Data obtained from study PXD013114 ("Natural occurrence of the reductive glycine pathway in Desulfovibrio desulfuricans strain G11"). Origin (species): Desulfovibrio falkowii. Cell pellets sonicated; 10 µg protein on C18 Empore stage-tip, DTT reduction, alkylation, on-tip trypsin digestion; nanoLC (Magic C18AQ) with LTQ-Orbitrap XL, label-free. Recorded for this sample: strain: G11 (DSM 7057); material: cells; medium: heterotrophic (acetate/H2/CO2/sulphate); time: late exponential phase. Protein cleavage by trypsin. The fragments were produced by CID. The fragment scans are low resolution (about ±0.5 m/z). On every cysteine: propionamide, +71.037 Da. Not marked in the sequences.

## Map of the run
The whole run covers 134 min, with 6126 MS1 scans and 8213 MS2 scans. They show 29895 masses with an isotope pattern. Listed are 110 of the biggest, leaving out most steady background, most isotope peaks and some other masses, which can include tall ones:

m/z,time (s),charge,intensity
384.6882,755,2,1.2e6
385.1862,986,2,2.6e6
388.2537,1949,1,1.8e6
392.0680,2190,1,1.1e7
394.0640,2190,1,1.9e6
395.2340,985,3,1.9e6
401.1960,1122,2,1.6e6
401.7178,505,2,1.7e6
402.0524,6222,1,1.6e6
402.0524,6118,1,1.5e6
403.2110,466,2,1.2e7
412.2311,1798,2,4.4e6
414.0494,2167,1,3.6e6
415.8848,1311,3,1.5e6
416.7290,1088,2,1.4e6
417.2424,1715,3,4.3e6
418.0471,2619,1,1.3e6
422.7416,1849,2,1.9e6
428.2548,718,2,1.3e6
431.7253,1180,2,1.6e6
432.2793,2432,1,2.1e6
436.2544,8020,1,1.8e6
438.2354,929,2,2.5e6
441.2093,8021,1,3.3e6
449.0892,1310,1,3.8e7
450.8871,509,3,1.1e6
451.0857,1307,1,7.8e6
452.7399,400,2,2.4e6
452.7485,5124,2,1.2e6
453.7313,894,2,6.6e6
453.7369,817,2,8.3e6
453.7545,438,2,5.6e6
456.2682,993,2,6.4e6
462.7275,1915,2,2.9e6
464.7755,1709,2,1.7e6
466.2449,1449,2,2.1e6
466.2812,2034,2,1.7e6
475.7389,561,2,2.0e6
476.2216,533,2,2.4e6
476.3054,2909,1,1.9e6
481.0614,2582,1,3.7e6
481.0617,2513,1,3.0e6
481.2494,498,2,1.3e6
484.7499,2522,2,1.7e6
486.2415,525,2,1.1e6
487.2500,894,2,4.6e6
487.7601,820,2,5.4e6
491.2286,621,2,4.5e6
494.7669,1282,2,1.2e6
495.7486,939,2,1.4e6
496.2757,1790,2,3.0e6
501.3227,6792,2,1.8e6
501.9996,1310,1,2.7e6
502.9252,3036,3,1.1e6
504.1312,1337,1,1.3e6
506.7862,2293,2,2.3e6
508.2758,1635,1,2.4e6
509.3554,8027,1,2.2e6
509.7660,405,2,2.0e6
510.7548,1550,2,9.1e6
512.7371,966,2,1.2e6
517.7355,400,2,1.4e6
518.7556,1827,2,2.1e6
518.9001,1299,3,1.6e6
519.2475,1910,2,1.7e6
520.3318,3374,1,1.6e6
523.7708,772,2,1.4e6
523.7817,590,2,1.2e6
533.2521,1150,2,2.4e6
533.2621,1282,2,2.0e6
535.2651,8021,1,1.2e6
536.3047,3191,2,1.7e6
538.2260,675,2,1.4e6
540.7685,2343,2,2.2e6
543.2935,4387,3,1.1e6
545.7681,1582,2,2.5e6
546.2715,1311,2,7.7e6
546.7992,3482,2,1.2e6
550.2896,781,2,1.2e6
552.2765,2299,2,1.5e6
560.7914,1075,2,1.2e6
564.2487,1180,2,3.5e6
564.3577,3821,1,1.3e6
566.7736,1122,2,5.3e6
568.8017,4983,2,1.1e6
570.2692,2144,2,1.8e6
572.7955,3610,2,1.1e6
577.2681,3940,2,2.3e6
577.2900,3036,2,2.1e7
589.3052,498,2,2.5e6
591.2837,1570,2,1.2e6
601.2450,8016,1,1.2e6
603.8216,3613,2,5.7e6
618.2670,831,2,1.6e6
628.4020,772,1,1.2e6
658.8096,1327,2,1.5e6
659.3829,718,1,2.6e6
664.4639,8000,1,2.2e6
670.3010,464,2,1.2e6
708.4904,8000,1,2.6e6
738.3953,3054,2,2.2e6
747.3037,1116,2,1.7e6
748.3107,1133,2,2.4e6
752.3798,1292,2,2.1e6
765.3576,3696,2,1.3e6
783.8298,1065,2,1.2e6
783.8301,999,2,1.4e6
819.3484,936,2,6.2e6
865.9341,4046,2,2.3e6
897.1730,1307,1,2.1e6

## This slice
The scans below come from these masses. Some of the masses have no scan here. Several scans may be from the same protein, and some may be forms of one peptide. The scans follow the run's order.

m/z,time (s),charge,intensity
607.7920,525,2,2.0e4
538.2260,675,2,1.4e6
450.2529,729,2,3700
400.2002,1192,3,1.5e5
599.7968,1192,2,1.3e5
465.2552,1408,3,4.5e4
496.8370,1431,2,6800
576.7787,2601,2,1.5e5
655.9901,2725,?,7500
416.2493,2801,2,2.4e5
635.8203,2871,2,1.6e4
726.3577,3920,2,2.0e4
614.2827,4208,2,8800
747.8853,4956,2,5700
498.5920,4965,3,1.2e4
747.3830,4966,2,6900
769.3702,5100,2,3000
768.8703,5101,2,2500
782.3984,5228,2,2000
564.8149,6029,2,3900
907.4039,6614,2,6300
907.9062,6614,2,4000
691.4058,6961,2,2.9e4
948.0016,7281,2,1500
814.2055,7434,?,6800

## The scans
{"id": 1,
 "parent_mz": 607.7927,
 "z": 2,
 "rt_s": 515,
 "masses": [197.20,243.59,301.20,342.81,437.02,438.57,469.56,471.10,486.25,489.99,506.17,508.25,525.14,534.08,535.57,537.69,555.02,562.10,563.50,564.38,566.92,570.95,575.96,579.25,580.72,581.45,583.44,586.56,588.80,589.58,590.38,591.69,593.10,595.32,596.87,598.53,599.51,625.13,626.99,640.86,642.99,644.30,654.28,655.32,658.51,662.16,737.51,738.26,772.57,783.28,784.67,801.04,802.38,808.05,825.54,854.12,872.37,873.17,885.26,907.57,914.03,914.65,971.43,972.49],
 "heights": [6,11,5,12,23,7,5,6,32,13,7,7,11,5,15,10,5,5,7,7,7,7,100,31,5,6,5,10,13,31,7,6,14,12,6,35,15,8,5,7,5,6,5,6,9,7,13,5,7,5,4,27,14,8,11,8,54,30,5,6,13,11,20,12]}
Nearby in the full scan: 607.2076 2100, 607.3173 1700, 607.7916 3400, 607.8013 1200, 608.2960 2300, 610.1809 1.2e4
Proposed peptide: GSVVAM(+15.99)ESHGPK
Certainty: high
Labelled peaks:
301.20,y3
525.14,y5
654.28,y6
801.04,y7
872.37,y8
437.02,y8²⁺
535.57,y10²⁺
579.25,y11²⁺
508.25,y5-NH3
783.28,y7-H2O
486.25,y9²⁺ or b10²⁺
971.43,y9 or b10
598.53,parent-H2O²⁺

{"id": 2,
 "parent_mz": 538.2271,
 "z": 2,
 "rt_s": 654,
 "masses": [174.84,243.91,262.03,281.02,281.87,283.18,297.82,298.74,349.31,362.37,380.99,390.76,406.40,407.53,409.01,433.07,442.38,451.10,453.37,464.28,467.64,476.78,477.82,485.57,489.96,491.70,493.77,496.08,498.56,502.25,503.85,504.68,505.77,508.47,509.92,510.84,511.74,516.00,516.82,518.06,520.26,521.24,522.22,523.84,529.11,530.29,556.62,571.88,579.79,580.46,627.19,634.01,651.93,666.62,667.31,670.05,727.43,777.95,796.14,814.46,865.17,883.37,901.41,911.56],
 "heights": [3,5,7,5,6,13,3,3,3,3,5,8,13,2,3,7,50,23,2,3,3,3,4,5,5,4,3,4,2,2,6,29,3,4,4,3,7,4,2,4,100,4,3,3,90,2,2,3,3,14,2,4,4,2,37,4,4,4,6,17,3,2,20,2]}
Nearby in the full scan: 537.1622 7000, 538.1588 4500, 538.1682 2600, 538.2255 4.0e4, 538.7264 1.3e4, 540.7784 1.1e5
Proposed peptide: SSSFSCGSSR
Certainty: high
Labelled peaks:
349.31,y3
406.40,y4
580.46,y5
667.31,y6
451.10,y8²⁺
727.43,b7
442.38,y8-H2O²⁺
814.46,y7 or b8
901.41,y8 or b9
529.11,parent-H2O²⁺
407.53,y4 13C

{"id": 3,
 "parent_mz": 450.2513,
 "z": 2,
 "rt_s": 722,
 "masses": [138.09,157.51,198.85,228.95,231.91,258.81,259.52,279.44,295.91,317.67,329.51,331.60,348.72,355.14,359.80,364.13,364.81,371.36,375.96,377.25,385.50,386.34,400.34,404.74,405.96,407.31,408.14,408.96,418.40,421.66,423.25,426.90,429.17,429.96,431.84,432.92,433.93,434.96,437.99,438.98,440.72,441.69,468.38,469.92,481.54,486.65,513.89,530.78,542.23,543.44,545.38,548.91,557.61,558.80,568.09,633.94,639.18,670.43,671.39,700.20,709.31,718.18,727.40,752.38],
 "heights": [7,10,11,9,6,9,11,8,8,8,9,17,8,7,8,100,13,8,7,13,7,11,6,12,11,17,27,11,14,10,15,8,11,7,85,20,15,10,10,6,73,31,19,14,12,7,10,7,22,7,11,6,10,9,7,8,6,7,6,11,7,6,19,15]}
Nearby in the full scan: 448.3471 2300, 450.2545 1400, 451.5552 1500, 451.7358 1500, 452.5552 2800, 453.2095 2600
Proposed peptide: LDAALSPGR
Certainty: very low
Labelled peaks:
228.95,b2
371.36,b4

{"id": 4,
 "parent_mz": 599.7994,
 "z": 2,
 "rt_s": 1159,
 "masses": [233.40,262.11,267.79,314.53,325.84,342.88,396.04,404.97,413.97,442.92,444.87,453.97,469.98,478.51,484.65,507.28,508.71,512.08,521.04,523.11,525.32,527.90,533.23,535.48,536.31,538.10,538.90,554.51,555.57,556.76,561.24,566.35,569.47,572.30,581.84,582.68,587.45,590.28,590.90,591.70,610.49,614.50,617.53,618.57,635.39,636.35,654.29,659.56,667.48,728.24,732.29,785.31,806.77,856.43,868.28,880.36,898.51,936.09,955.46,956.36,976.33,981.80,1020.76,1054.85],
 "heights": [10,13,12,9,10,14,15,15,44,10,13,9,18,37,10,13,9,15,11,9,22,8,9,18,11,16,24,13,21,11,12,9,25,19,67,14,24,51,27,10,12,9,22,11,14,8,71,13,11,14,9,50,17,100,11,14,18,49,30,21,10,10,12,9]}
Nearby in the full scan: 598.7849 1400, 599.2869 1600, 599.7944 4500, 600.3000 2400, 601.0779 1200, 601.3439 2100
Compared with scan 1, the neutral mass is about 15.99 Da lighter. Recurring here: that scan's y5 and y6. Moved by the same mass, divided by the ion's charge: scan 1's y7 to 785.31, y8 to 856.43, y10²⁺ to 527.90.
Proposed peptide: GSVVAMESHGPK
Certainty: high
Labelled peaks:
525.32,y5
654.29,y6
785.31,y7
856.43,y8
527.90,y10²⁺
898.51,b9
507.28,y5-H2O
880.36,b9-H2O
478.51,y9²⁺ or b10²⁺
955.46,y9 or b10
590.90,parent-H2O²⁺

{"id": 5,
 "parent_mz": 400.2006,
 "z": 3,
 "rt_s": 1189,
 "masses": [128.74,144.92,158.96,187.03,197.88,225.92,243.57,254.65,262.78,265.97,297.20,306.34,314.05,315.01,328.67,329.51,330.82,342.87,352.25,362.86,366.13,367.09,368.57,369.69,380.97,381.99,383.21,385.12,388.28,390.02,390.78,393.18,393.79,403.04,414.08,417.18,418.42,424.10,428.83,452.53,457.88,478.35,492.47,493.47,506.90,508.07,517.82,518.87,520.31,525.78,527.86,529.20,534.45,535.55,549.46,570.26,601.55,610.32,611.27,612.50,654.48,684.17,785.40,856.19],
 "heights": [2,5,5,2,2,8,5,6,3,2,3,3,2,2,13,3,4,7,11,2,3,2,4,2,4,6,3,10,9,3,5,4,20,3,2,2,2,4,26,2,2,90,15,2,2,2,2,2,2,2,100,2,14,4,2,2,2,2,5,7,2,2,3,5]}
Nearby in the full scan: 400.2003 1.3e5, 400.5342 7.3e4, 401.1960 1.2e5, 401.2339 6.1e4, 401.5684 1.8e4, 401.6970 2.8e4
The same neutral mass as scan 4, at another charge. The peaks in common include scan 4's y7, y8 and y10²⁺.
Proposed peptide: GSVVAMESHGPK
Certainty: high
Labelled peaks:
785.40,y7
393.18,y7²⁺
856.19,y8
428.83,y8²⁺
527.86,y10²⁺
352.25,y10³⁺
144.92,b2
328.67,b7-H2O²⁺
478.35,y9²⁺ or b10²⁺

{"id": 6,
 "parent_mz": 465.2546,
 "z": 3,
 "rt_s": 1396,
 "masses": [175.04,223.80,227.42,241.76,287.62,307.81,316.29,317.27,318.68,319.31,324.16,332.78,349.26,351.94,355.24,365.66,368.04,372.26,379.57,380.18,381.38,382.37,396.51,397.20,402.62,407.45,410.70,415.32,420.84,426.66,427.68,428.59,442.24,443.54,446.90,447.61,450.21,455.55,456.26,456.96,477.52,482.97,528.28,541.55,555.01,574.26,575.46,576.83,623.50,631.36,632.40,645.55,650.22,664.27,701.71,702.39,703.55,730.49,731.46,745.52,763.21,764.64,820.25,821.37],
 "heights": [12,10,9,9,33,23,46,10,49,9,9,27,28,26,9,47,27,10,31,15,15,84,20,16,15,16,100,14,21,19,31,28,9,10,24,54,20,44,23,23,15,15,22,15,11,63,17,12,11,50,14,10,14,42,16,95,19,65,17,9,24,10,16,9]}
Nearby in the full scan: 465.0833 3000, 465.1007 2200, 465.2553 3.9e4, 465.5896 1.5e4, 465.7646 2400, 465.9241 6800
Proposed peptide: DKVHAIVGPQSSR
Certainty: high
Labelled peaks:
175.04,y1
349.26,y3
574.26,y5
287.62,y5²⁺
631.36,y6
316.29,y6²⁺
730.49,y7
365.66,y7²⁺
664.27,b6
332.78,b6²⁺
382.37,b7²⁺
410.70,b8²⁺
632.40,y6 13C
731.46,y7 13C

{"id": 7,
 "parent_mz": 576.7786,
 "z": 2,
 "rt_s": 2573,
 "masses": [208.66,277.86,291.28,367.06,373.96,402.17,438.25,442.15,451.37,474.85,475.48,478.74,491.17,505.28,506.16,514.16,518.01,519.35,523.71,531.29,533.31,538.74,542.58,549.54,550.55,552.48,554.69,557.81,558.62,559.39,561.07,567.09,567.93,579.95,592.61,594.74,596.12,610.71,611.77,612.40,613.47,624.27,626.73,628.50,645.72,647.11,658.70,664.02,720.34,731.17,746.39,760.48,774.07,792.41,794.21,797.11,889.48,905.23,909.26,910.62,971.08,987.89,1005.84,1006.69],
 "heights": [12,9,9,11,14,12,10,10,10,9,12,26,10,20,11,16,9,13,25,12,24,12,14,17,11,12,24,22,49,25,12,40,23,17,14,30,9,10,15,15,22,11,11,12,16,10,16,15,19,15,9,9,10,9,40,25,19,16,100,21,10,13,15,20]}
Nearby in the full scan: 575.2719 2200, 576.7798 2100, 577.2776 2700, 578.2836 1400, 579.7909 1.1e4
Proposed peptide: DQDFSAQLTK
Certainty: high
Labelled peaks:
794.21,y7
909.26,y8
519.35,y9²⁺
664.02,b6
905.23,b8
774.07,b7-H2O
647.11,y6 or b6-NH3

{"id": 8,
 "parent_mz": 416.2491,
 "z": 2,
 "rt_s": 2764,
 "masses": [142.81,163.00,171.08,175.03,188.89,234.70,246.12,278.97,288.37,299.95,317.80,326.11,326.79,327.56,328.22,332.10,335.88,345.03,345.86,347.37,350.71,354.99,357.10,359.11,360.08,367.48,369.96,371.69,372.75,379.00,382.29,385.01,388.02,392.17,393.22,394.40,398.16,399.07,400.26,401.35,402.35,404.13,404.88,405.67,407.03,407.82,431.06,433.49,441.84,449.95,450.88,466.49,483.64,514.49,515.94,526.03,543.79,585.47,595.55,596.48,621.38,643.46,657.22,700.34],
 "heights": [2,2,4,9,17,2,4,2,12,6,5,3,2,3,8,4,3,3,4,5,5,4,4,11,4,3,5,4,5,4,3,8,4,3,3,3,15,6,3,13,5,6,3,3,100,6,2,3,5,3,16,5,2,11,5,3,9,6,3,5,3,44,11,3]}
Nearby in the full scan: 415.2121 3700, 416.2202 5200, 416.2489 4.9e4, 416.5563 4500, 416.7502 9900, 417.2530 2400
Proposed peptide: MGNLKLR
Certainty: medium
Labelled peaks:
175.03,y1
288.37,y2
643.46,y5
700.34,y6
188.89,b2
657.22,b6
398.16,y3-H2O or b4-H2O
407.03,parent-H2O²⁺

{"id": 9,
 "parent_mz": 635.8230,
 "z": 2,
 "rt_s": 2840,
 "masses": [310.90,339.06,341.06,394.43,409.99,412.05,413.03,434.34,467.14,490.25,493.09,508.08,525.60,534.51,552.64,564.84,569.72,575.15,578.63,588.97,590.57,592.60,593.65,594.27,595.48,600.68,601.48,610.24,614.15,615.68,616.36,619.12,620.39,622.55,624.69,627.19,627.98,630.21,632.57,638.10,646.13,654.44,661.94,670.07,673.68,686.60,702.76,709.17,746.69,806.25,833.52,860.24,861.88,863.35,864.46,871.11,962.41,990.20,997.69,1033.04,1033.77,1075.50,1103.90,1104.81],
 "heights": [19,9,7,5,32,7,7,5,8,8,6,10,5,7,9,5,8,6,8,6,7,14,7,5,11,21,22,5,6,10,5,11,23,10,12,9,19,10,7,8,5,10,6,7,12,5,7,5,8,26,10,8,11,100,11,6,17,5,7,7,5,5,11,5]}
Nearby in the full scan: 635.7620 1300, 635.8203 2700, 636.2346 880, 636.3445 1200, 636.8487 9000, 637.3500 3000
Proposed peptide: APNELNSLEQR
Certainty: low
Labelled peaks:
412.05,b4
709.17,b7-NH3

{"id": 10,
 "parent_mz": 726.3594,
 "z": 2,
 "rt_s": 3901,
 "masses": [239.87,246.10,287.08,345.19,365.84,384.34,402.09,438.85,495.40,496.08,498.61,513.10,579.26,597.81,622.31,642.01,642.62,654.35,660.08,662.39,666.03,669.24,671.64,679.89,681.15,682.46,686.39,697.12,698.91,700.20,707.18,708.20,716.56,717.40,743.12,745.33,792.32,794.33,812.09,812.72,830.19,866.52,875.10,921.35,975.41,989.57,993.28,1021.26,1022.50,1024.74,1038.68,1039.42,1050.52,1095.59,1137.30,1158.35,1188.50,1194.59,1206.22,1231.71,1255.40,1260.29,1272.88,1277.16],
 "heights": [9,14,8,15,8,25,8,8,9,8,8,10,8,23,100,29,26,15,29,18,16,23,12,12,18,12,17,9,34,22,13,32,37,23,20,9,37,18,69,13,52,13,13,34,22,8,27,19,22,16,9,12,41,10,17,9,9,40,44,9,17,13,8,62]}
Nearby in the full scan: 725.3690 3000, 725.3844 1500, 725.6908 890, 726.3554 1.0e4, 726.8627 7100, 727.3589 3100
Proposed peptide: GSLGSEEGIYNVAR
Certainty: high
Labelled peaks:
246.10,y2
345.19,y3
622.31,y5
792.32,y7
921.35,y8
1050.52,y9
1137.30,y10
1194.59,y11
597.81,y11²⁺
654.35,y12²⁺
402.09,b5
660.08,b7
830.19,b9
993.28,b10
1206.22,b12
513.10,b6-H2O
975.41,b10-H2O
1188.50,b12-H2O
287.08,a4

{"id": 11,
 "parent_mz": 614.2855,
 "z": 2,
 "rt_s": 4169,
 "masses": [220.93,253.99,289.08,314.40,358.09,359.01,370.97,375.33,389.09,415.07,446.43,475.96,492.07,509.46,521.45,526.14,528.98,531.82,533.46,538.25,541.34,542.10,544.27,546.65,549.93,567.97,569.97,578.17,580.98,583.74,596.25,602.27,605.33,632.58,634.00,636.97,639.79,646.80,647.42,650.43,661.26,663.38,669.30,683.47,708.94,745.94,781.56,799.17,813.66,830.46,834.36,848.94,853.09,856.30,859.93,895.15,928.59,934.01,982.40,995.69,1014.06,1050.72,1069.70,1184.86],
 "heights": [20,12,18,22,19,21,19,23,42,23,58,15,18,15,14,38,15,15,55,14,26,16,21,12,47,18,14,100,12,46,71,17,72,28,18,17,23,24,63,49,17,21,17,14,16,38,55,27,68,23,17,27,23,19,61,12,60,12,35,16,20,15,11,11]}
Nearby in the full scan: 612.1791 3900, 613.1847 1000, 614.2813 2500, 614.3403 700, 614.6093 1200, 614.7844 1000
Proposed peptide: ADIDYGFAEAR
Certainty: high
Labelled peaks:
375.33,y3
446.43,y4
650.43,y6
813.66,y7
928.59,y8
521.45,y9²⁺
415.07,b4
578.17,b5
982.40,b9
605.33,parent-H2O²⁺

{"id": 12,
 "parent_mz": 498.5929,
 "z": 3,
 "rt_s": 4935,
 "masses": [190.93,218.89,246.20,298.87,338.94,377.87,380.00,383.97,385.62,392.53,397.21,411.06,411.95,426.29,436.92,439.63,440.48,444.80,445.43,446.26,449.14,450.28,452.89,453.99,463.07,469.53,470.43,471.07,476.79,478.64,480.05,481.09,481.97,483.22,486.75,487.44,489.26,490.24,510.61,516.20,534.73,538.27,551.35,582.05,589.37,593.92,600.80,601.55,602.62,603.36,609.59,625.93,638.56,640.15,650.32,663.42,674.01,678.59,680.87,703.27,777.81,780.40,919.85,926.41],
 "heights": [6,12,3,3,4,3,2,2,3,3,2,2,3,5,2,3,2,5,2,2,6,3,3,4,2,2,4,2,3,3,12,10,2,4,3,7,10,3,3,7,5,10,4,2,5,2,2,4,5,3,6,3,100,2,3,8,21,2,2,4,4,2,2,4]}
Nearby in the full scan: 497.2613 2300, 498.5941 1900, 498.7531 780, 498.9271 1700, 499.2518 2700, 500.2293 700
Proposed peptide: FAAEMLKEEINAK
Certainty: high
Labelled peaks:
703.27,y6
538.27,y9²⁺
674.01,y12²⁺
218.89,b2
663.42,b6
638.56,y11²⁺ or b11²⁺

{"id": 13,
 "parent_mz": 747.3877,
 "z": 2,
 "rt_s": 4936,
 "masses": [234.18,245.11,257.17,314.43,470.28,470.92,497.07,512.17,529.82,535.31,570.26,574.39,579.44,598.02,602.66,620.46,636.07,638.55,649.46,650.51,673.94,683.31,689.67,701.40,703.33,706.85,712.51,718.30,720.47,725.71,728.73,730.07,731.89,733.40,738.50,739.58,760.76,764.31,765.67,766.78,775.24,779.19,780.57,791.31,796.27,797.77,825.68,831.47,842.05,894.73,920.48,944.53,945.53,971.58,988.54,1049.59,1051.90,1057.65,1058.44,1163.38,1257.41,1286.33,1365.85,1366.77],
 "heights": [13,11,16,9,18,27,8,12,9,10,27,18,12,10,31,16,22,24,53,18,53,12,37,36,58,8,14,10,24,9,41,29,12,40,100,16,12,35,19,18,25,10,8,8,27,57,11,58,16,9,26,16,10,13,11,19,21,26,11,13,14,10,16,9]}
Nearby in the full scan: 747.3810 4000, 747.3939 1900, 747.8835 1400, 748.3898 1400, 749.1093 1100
Proposed peptide: FAAEMLKEEINAK
Certainty: high
Labelled peaks:
574.39,y5
703.33,y6
831.47,y7
944.53,y8
602.66,y10²⁺
638.55,y11²⁺
673.94,y12²⁺
791.31,b7
920.48,b8
1049.59,b9
1057.65,y9-H2O
738.50,parent-H2O²⁺
945.53,y8 13C

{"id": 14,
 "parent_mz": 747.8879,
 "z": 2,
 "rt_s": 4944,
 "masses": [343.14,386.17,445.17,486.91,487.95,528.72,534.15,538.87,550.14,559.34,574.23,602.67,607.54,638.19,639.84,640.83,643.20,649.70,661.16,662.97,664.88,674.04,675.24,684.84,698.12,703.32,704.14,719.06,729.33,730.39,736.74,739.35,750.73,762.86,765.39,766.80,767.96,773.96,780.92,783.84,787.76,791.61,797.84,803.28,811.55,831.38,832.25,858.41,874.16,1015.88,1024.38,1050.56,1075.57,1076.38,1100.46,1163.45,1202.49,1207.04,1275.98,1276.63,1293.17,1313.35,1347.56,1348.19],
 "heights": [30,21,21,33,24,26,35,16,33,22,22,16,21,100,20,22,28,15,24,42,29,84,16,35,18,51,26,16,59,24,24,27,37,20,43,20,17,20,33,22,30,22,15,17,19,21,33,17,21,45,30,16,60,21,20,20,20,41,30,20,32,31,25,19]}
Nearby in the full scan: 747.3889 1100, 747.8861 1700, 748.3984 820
Proposed peptide: FAAEMLKEEINAK with an M+1 precursor
Certainty: high
Labelled peaks:
445.17,y4
574.23,y5
703.32,y6
831.38,y7
1075.57,y9
638.19,y11²⁺
674.04,y12²⁺
550.14,b5
1276.63,b11
1347.56,b12
704.14,y6 13C
1076.38,y9 13C

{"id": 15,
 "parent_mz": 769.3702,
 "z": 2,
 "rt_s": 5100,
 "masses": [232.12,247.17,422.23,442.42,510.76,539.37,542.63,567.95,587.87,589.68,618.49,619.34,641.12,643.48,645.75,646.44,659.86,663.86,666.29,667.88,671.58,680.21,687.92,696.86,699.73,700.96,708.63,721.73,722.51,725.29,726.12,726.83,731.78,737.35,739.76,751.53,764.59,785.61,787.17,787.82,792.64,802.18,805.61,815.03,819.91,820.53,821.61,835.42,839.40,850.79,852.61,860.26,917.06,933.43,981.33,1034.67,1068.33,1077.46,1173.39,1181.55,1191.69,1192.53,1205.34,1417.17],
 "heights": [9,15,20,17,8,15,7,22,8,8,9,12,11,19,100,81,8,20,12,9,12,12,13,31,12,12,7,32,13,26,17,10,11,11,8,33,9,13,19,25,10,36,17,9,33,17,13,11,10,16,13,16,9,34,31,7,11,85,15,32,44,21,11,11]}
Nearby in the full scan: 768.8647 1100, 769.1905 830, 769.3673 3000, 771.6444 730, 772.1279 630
Proposed peptide: FVVGGPMGDCGLTGR with an M+1 precursor
Certainty: high
Labelled peaks:
232.12,y2
1077.46,y10
567.95,y11²⁺
1191.69,y12
645.75,y13²⁺
247.17,b2
860.26,b9
1034.67,b10
442.42,b5-H2O
539.37,b6-H2O or y10²⁺
1192.53,y12 13C

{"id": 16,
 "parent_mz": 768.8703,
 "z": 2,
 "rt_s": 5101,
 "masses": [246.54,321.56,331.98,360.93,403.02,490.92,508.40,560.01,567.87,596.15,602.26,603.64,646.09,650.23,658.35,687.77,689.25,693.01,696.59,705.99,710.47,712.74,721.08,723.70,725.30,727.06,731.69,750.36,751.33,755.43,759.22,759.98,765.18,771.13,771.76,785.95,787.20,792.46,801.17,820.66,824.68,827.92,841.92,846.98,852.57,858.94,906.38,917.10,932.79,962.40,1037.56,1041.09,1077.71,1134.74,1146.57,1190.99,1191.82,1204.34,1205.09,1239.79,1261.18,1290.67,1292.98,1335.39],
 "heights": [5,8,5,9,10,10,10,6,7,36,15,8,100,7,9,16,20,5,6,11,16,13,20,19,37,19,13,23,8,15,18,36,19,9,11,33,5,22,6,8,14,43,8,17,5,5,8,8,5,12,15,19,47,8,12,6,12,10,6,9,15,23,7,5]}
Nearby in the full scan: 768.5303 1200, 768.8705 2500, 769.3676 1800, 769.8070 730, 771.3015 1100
Proposed peptide: FVVGGPMGDCGLTGR
Certainty: high
Labelled peaks:
792.46,y7
490.92,y9²⁺
1077.71,y10
1134.74,y11
567.87,y11²⁺
1191.82,y12
596.15,y12²⁺
1290.67,y13
646.09,y13²⁺
962.40,y9-H2O
759.98,parent-H2O²⁺

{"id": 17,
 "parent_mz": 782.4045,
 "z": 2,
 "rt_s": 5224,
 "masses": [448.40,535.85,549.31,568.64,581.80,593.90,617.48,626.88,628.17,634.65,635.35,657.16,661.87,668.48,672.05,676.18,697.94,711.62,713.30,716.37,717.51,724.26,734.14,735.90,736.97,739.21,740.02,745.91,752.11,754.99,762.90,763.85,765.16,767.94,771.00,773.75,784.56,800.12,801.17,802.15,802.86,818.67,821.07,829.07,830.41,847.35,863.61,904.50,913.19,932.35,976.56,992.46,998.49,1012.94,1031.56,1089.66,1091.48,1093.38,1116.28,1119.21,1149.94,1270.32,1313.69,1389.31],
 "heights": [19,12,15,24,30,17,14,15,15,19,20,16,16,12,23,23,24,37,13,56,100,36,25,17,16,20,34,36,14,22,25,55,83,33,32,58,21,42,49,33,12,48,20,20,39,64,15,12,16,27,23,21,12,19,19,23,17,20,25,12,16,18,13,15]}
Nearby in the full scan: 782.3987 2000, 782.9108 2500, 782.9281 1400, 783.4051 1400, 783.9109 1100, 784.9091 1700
Proposed peptide: VLSGDDFLPATATTR
Certainty: fairly high
Labelled peaks:
448.40,y4
549.31,y5
717.51,y7
830.41,y8
734.14,b7
847.35,b8
716.37,b7-H2O
773.75,parent-H2O²⁺

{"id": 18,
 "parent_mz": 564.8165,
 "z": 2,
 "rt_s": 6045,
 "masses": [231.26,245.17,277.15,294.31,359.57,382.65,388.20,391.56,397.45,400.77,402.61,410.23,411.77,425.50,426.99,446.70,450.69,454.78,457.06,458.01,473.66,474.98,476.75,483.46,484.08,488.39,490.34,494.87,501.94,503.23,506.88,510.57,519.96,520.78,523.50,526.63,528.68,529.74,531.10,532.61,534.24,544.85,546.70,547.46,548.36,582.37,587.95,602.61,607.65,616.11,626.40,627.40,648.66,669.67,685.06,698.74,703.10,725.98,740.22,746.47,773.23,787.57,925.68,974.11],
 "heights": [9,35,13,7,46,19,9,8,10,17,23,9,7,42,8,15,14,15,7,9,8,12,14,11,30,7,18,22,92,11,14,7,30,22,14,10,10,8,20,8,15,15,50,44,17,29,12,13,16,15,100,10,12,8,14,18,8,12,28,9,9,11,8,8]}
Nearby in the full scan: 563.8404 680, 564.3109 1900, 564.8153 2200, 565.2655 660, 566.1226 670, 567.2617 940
Proposed peptide: no reliable match

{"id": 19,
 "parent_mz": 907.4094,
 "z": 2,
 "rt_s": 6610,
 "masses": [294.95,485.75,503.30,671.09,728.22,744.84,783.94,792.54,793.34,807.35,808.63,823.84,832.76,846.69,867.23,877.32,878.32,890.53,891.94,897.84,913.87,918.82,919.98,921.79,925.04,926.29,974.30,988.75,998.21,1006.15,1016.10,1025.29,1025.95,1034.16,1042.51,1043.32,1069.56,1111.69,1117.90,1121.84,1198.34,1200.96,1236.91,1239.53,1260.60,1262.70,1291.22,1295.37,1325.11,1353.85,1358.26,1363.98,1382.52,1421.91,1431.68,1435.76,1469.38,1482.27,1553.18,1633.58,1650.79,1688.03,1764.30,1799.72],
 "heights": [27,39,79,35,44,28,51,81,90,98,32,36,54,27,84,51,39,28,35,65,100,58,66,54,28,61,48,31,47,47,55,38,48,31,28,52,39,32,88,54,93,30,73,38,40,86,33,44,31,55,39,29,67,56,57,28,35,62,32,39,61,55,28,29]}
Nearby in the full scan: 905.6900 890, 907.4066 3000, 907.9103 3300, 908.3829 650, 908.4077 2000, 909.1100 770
Proposed peptide: DNMAAIENFDGITGSMK
Certainty: high
Labelled peaks:
808.63,y8
1069.56,y10
1198.34,y11
1382.52,y13
503.30,b5
1435.76,y14-H2O
728.22,b7-NH3

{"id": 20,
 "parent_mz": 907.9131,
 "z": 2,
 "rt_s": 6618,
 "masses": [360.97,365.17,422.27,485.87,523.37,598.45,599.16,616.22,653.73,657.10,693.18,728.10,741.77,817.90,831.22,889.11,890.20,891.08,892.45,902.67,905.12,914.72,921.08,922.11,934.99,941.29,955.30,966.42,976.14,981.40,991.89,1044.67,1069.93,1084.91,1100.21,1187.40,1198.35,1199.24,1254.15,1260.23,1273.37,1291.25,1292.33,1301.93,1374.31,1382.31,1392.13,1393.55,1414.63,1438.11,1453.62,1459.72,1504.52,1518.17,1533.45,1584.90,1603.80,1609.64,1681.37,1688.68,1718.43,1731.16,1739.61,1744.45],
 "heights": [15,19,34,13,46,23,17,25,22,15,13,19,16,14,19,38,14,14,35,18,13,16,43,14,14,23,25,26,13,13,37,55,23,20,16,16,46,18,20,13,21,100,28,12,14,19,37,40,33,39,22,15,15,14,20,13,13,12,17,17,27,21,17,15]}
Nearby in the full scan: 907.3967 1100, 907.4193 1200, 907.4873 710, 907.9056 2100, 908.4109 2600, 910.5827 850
Proposed peptide: DNMAAIENFDGITGSMK with an M+1 precursor
Certainty: high
Labelled peaks:
365.17,y3
422.27,y4
523.37,y5
693.18,y7
955.30,y9
1198.35,y11
1453.62,y14
1584.90,y15
360.97,b3
616.22,b6
1291.25,b12
599.16,b6-NH3
728.10,b7-NH3
1273.37,b12-H2O
1199.24,y11 13C
1292.33,b12 13C

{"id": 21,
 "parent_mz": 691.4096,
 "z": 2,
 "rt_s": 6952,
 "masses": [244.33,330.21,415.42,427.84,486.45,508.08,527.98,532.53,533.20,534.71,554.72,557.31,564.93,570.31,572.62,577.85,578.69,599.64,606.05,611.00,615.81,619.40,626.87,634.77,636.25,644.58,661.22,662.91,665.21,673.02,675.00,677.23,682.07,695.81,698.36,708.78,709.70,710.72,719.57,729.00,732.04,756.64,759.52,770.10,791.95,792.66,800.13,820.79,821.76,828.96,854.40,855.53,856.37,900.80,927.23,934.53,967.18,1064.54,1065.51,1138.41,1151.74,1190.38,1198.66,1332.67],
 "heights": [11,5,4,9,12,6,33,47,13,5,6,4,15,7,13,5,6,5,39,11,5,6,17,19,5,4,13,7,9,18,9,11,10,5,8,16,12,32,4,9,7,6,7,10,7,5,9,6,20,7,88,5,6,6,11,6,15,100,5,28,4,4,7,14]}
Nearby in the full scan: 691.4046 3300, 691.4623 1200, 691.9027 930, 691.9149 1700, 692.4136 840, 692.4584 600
Proposed peptide: IGFPIPLTGEIPK
Certainty: high
Labelled peaks:
244.33,y2
486.45,y4
854.40,y8
427.84,y8²⁺
1064.54,y10
532.53,y10²⁺
606.05,y11²⁺
634.77,y12²⁺
527.98,b5
1138.41,b11
682.07,parent-H2O²⁺
855.53,y8 13C
1065.51,y10 13C

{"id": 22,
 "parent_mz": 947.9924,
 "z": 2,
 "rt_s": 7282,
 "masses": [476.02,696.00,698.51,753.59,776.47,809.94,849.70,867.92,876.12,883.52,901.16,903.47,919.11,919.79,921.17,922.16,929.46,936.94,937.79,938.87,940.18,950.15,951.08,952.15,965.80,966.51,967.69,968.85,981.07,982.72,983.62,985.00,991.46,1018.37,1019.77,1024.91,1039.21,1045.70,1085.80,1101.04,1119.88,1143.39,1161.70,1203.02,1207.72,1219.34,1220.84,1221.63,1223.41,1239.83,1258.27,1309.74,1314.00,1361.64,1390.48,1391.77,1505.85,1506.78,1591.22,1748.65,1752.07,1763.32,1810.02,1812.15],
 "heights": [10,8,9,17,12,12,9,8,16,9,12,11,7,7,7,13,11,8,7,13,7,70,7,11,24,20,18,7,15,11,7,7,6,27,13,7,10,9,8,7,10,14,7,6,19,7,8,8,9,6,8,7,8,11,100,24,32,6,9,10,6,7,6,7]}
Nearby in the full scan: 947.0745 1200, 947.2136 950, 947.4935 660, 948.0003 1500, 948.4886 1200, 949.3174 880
Proposed peptide: GAFLDPFQAPVAVDFATK with an M+1 precursor
Certainty: medium
Labelled peaks:
1018.37,y10
1390.48,y13
696.00,y13²⁺
1505.85,y14
753.59,y14²⁺
809.94,y15²⁺
883.52,y16²⁺
876.12,b8
1143.39,b11
1748.65,y16-NH3
476.02,a5
929.46,b9-H2O or y9-H2O
1506.78,y14 13C

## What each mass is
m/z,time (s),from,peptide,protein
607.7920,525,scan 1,GSVVAM(+15.99)ESHGPK,ABC transporter substrate-binding protein (A0ABQ0E4B5)
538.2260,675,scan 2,SSSFSCGSSR,-
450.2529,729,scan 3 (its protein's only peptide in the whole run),LDAALSPGR (only a guess),"aroL, if the peptide is right (rests on one peptide)"
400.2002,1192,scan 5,GSVVAMESHGPK,ABC transporter substrate-binding protein (A0ABQ0E4B5)
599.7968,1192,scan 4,GSVVAMESHGPK,ABC transporter substrate-binding protein (A0ABQ0E4B5)
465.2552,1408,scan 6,DKVHAIVGPQSSR,ABC transporter substrate-binding protein (A0ABQ0E4B5)
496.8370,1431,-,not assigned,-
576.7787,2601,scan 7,DQDFSAQLTK,ABC transporter substrate-binding protein (A0ABQ0E4B5)
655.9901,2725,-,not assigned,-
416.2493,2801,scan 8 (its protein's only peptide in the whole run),MGNLKLR (uncertain),"Methyl-accepting chemotaxis protein (A0ABQ0E886), if the peptide is right (rests on one peptide)"
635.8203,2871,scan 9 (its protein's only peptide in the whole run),APNELNSLEQR (uncertain),"C4-type zinc ribbon domain-containing protein (A0ABQ0E793), if the peptide is right (rests on one peptide)"
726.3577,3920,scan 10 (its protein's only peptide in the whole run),GSLGSEEGIYNVAR,Glycine betaine ABC transporter substrate-binding protein (A0ABQ0E9I5) (rests on one peptide)
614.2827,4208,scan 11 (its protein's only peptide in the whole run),ADIDYGFAEAR,rpsC (rests on one peptide)
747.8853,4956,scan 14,FAAEMLKEEINAK with an M+1 precursor,ABC transporter substrate-binding protein (A0ABQ0E4B5)
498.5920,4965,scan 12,FAAEMLKEEINAK,ABC transporter substrate-binding protein (A0ABQ0E4B5)
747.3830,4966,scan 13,FAAEMLKEEINAK,ABC transporter substrate-binding protein (A0ABQ0E4B5)
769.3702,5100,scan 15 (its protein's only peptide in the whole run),FVVGGPMGDCGLTGR with an M+1 precursor,metK (rests on one peptide)
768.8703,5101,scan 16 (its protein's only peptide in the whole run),FVVGGPMGDCGLTGR,metK (rests on one peptide)
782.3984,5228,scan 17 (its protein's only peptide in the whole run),VLSGDDFLPATATTR,Phosphoribosylaminoimidazolecarboxamide formyltransferase (A0ABQ0ECV6) (rests on one peptide)
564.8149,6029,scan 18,not assigned,-
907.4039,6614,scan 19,DNMAAIENFDGITGSMK,ABC transporter substrate-binding protein (A0ABQ0E4B5)
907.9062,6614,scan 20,DNMAAIENFDGITGSMK with an M+1 precursor,ABC transporter substrate-binding protein (A0ABQ0E4B5)
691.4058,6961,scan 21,IGFPIPLTGEIPK,ABC transporter substrate-binding protein (A0ABQ0E4B5)
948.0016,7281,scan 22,GAFLDPFQAPVAVDFATK with an M+1 precursor (uncertain),"ABC transporter substrate-binding protein (A0ABQ0E4B5), if the peptide is right"
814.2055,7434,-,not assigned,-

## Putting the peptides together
- Scans 1, 4, 5, 6, 7, 12, 13, 14, 19, 20 and 21: 6 peptides of ABC transporter substrate-binding protein (Defa_00720, A0ABQ0E4B5). These scans cover residues 45-57, 64-76, 113-125, 214-235 and 358-374 of its 405 residues. Scan 22 may belong here too.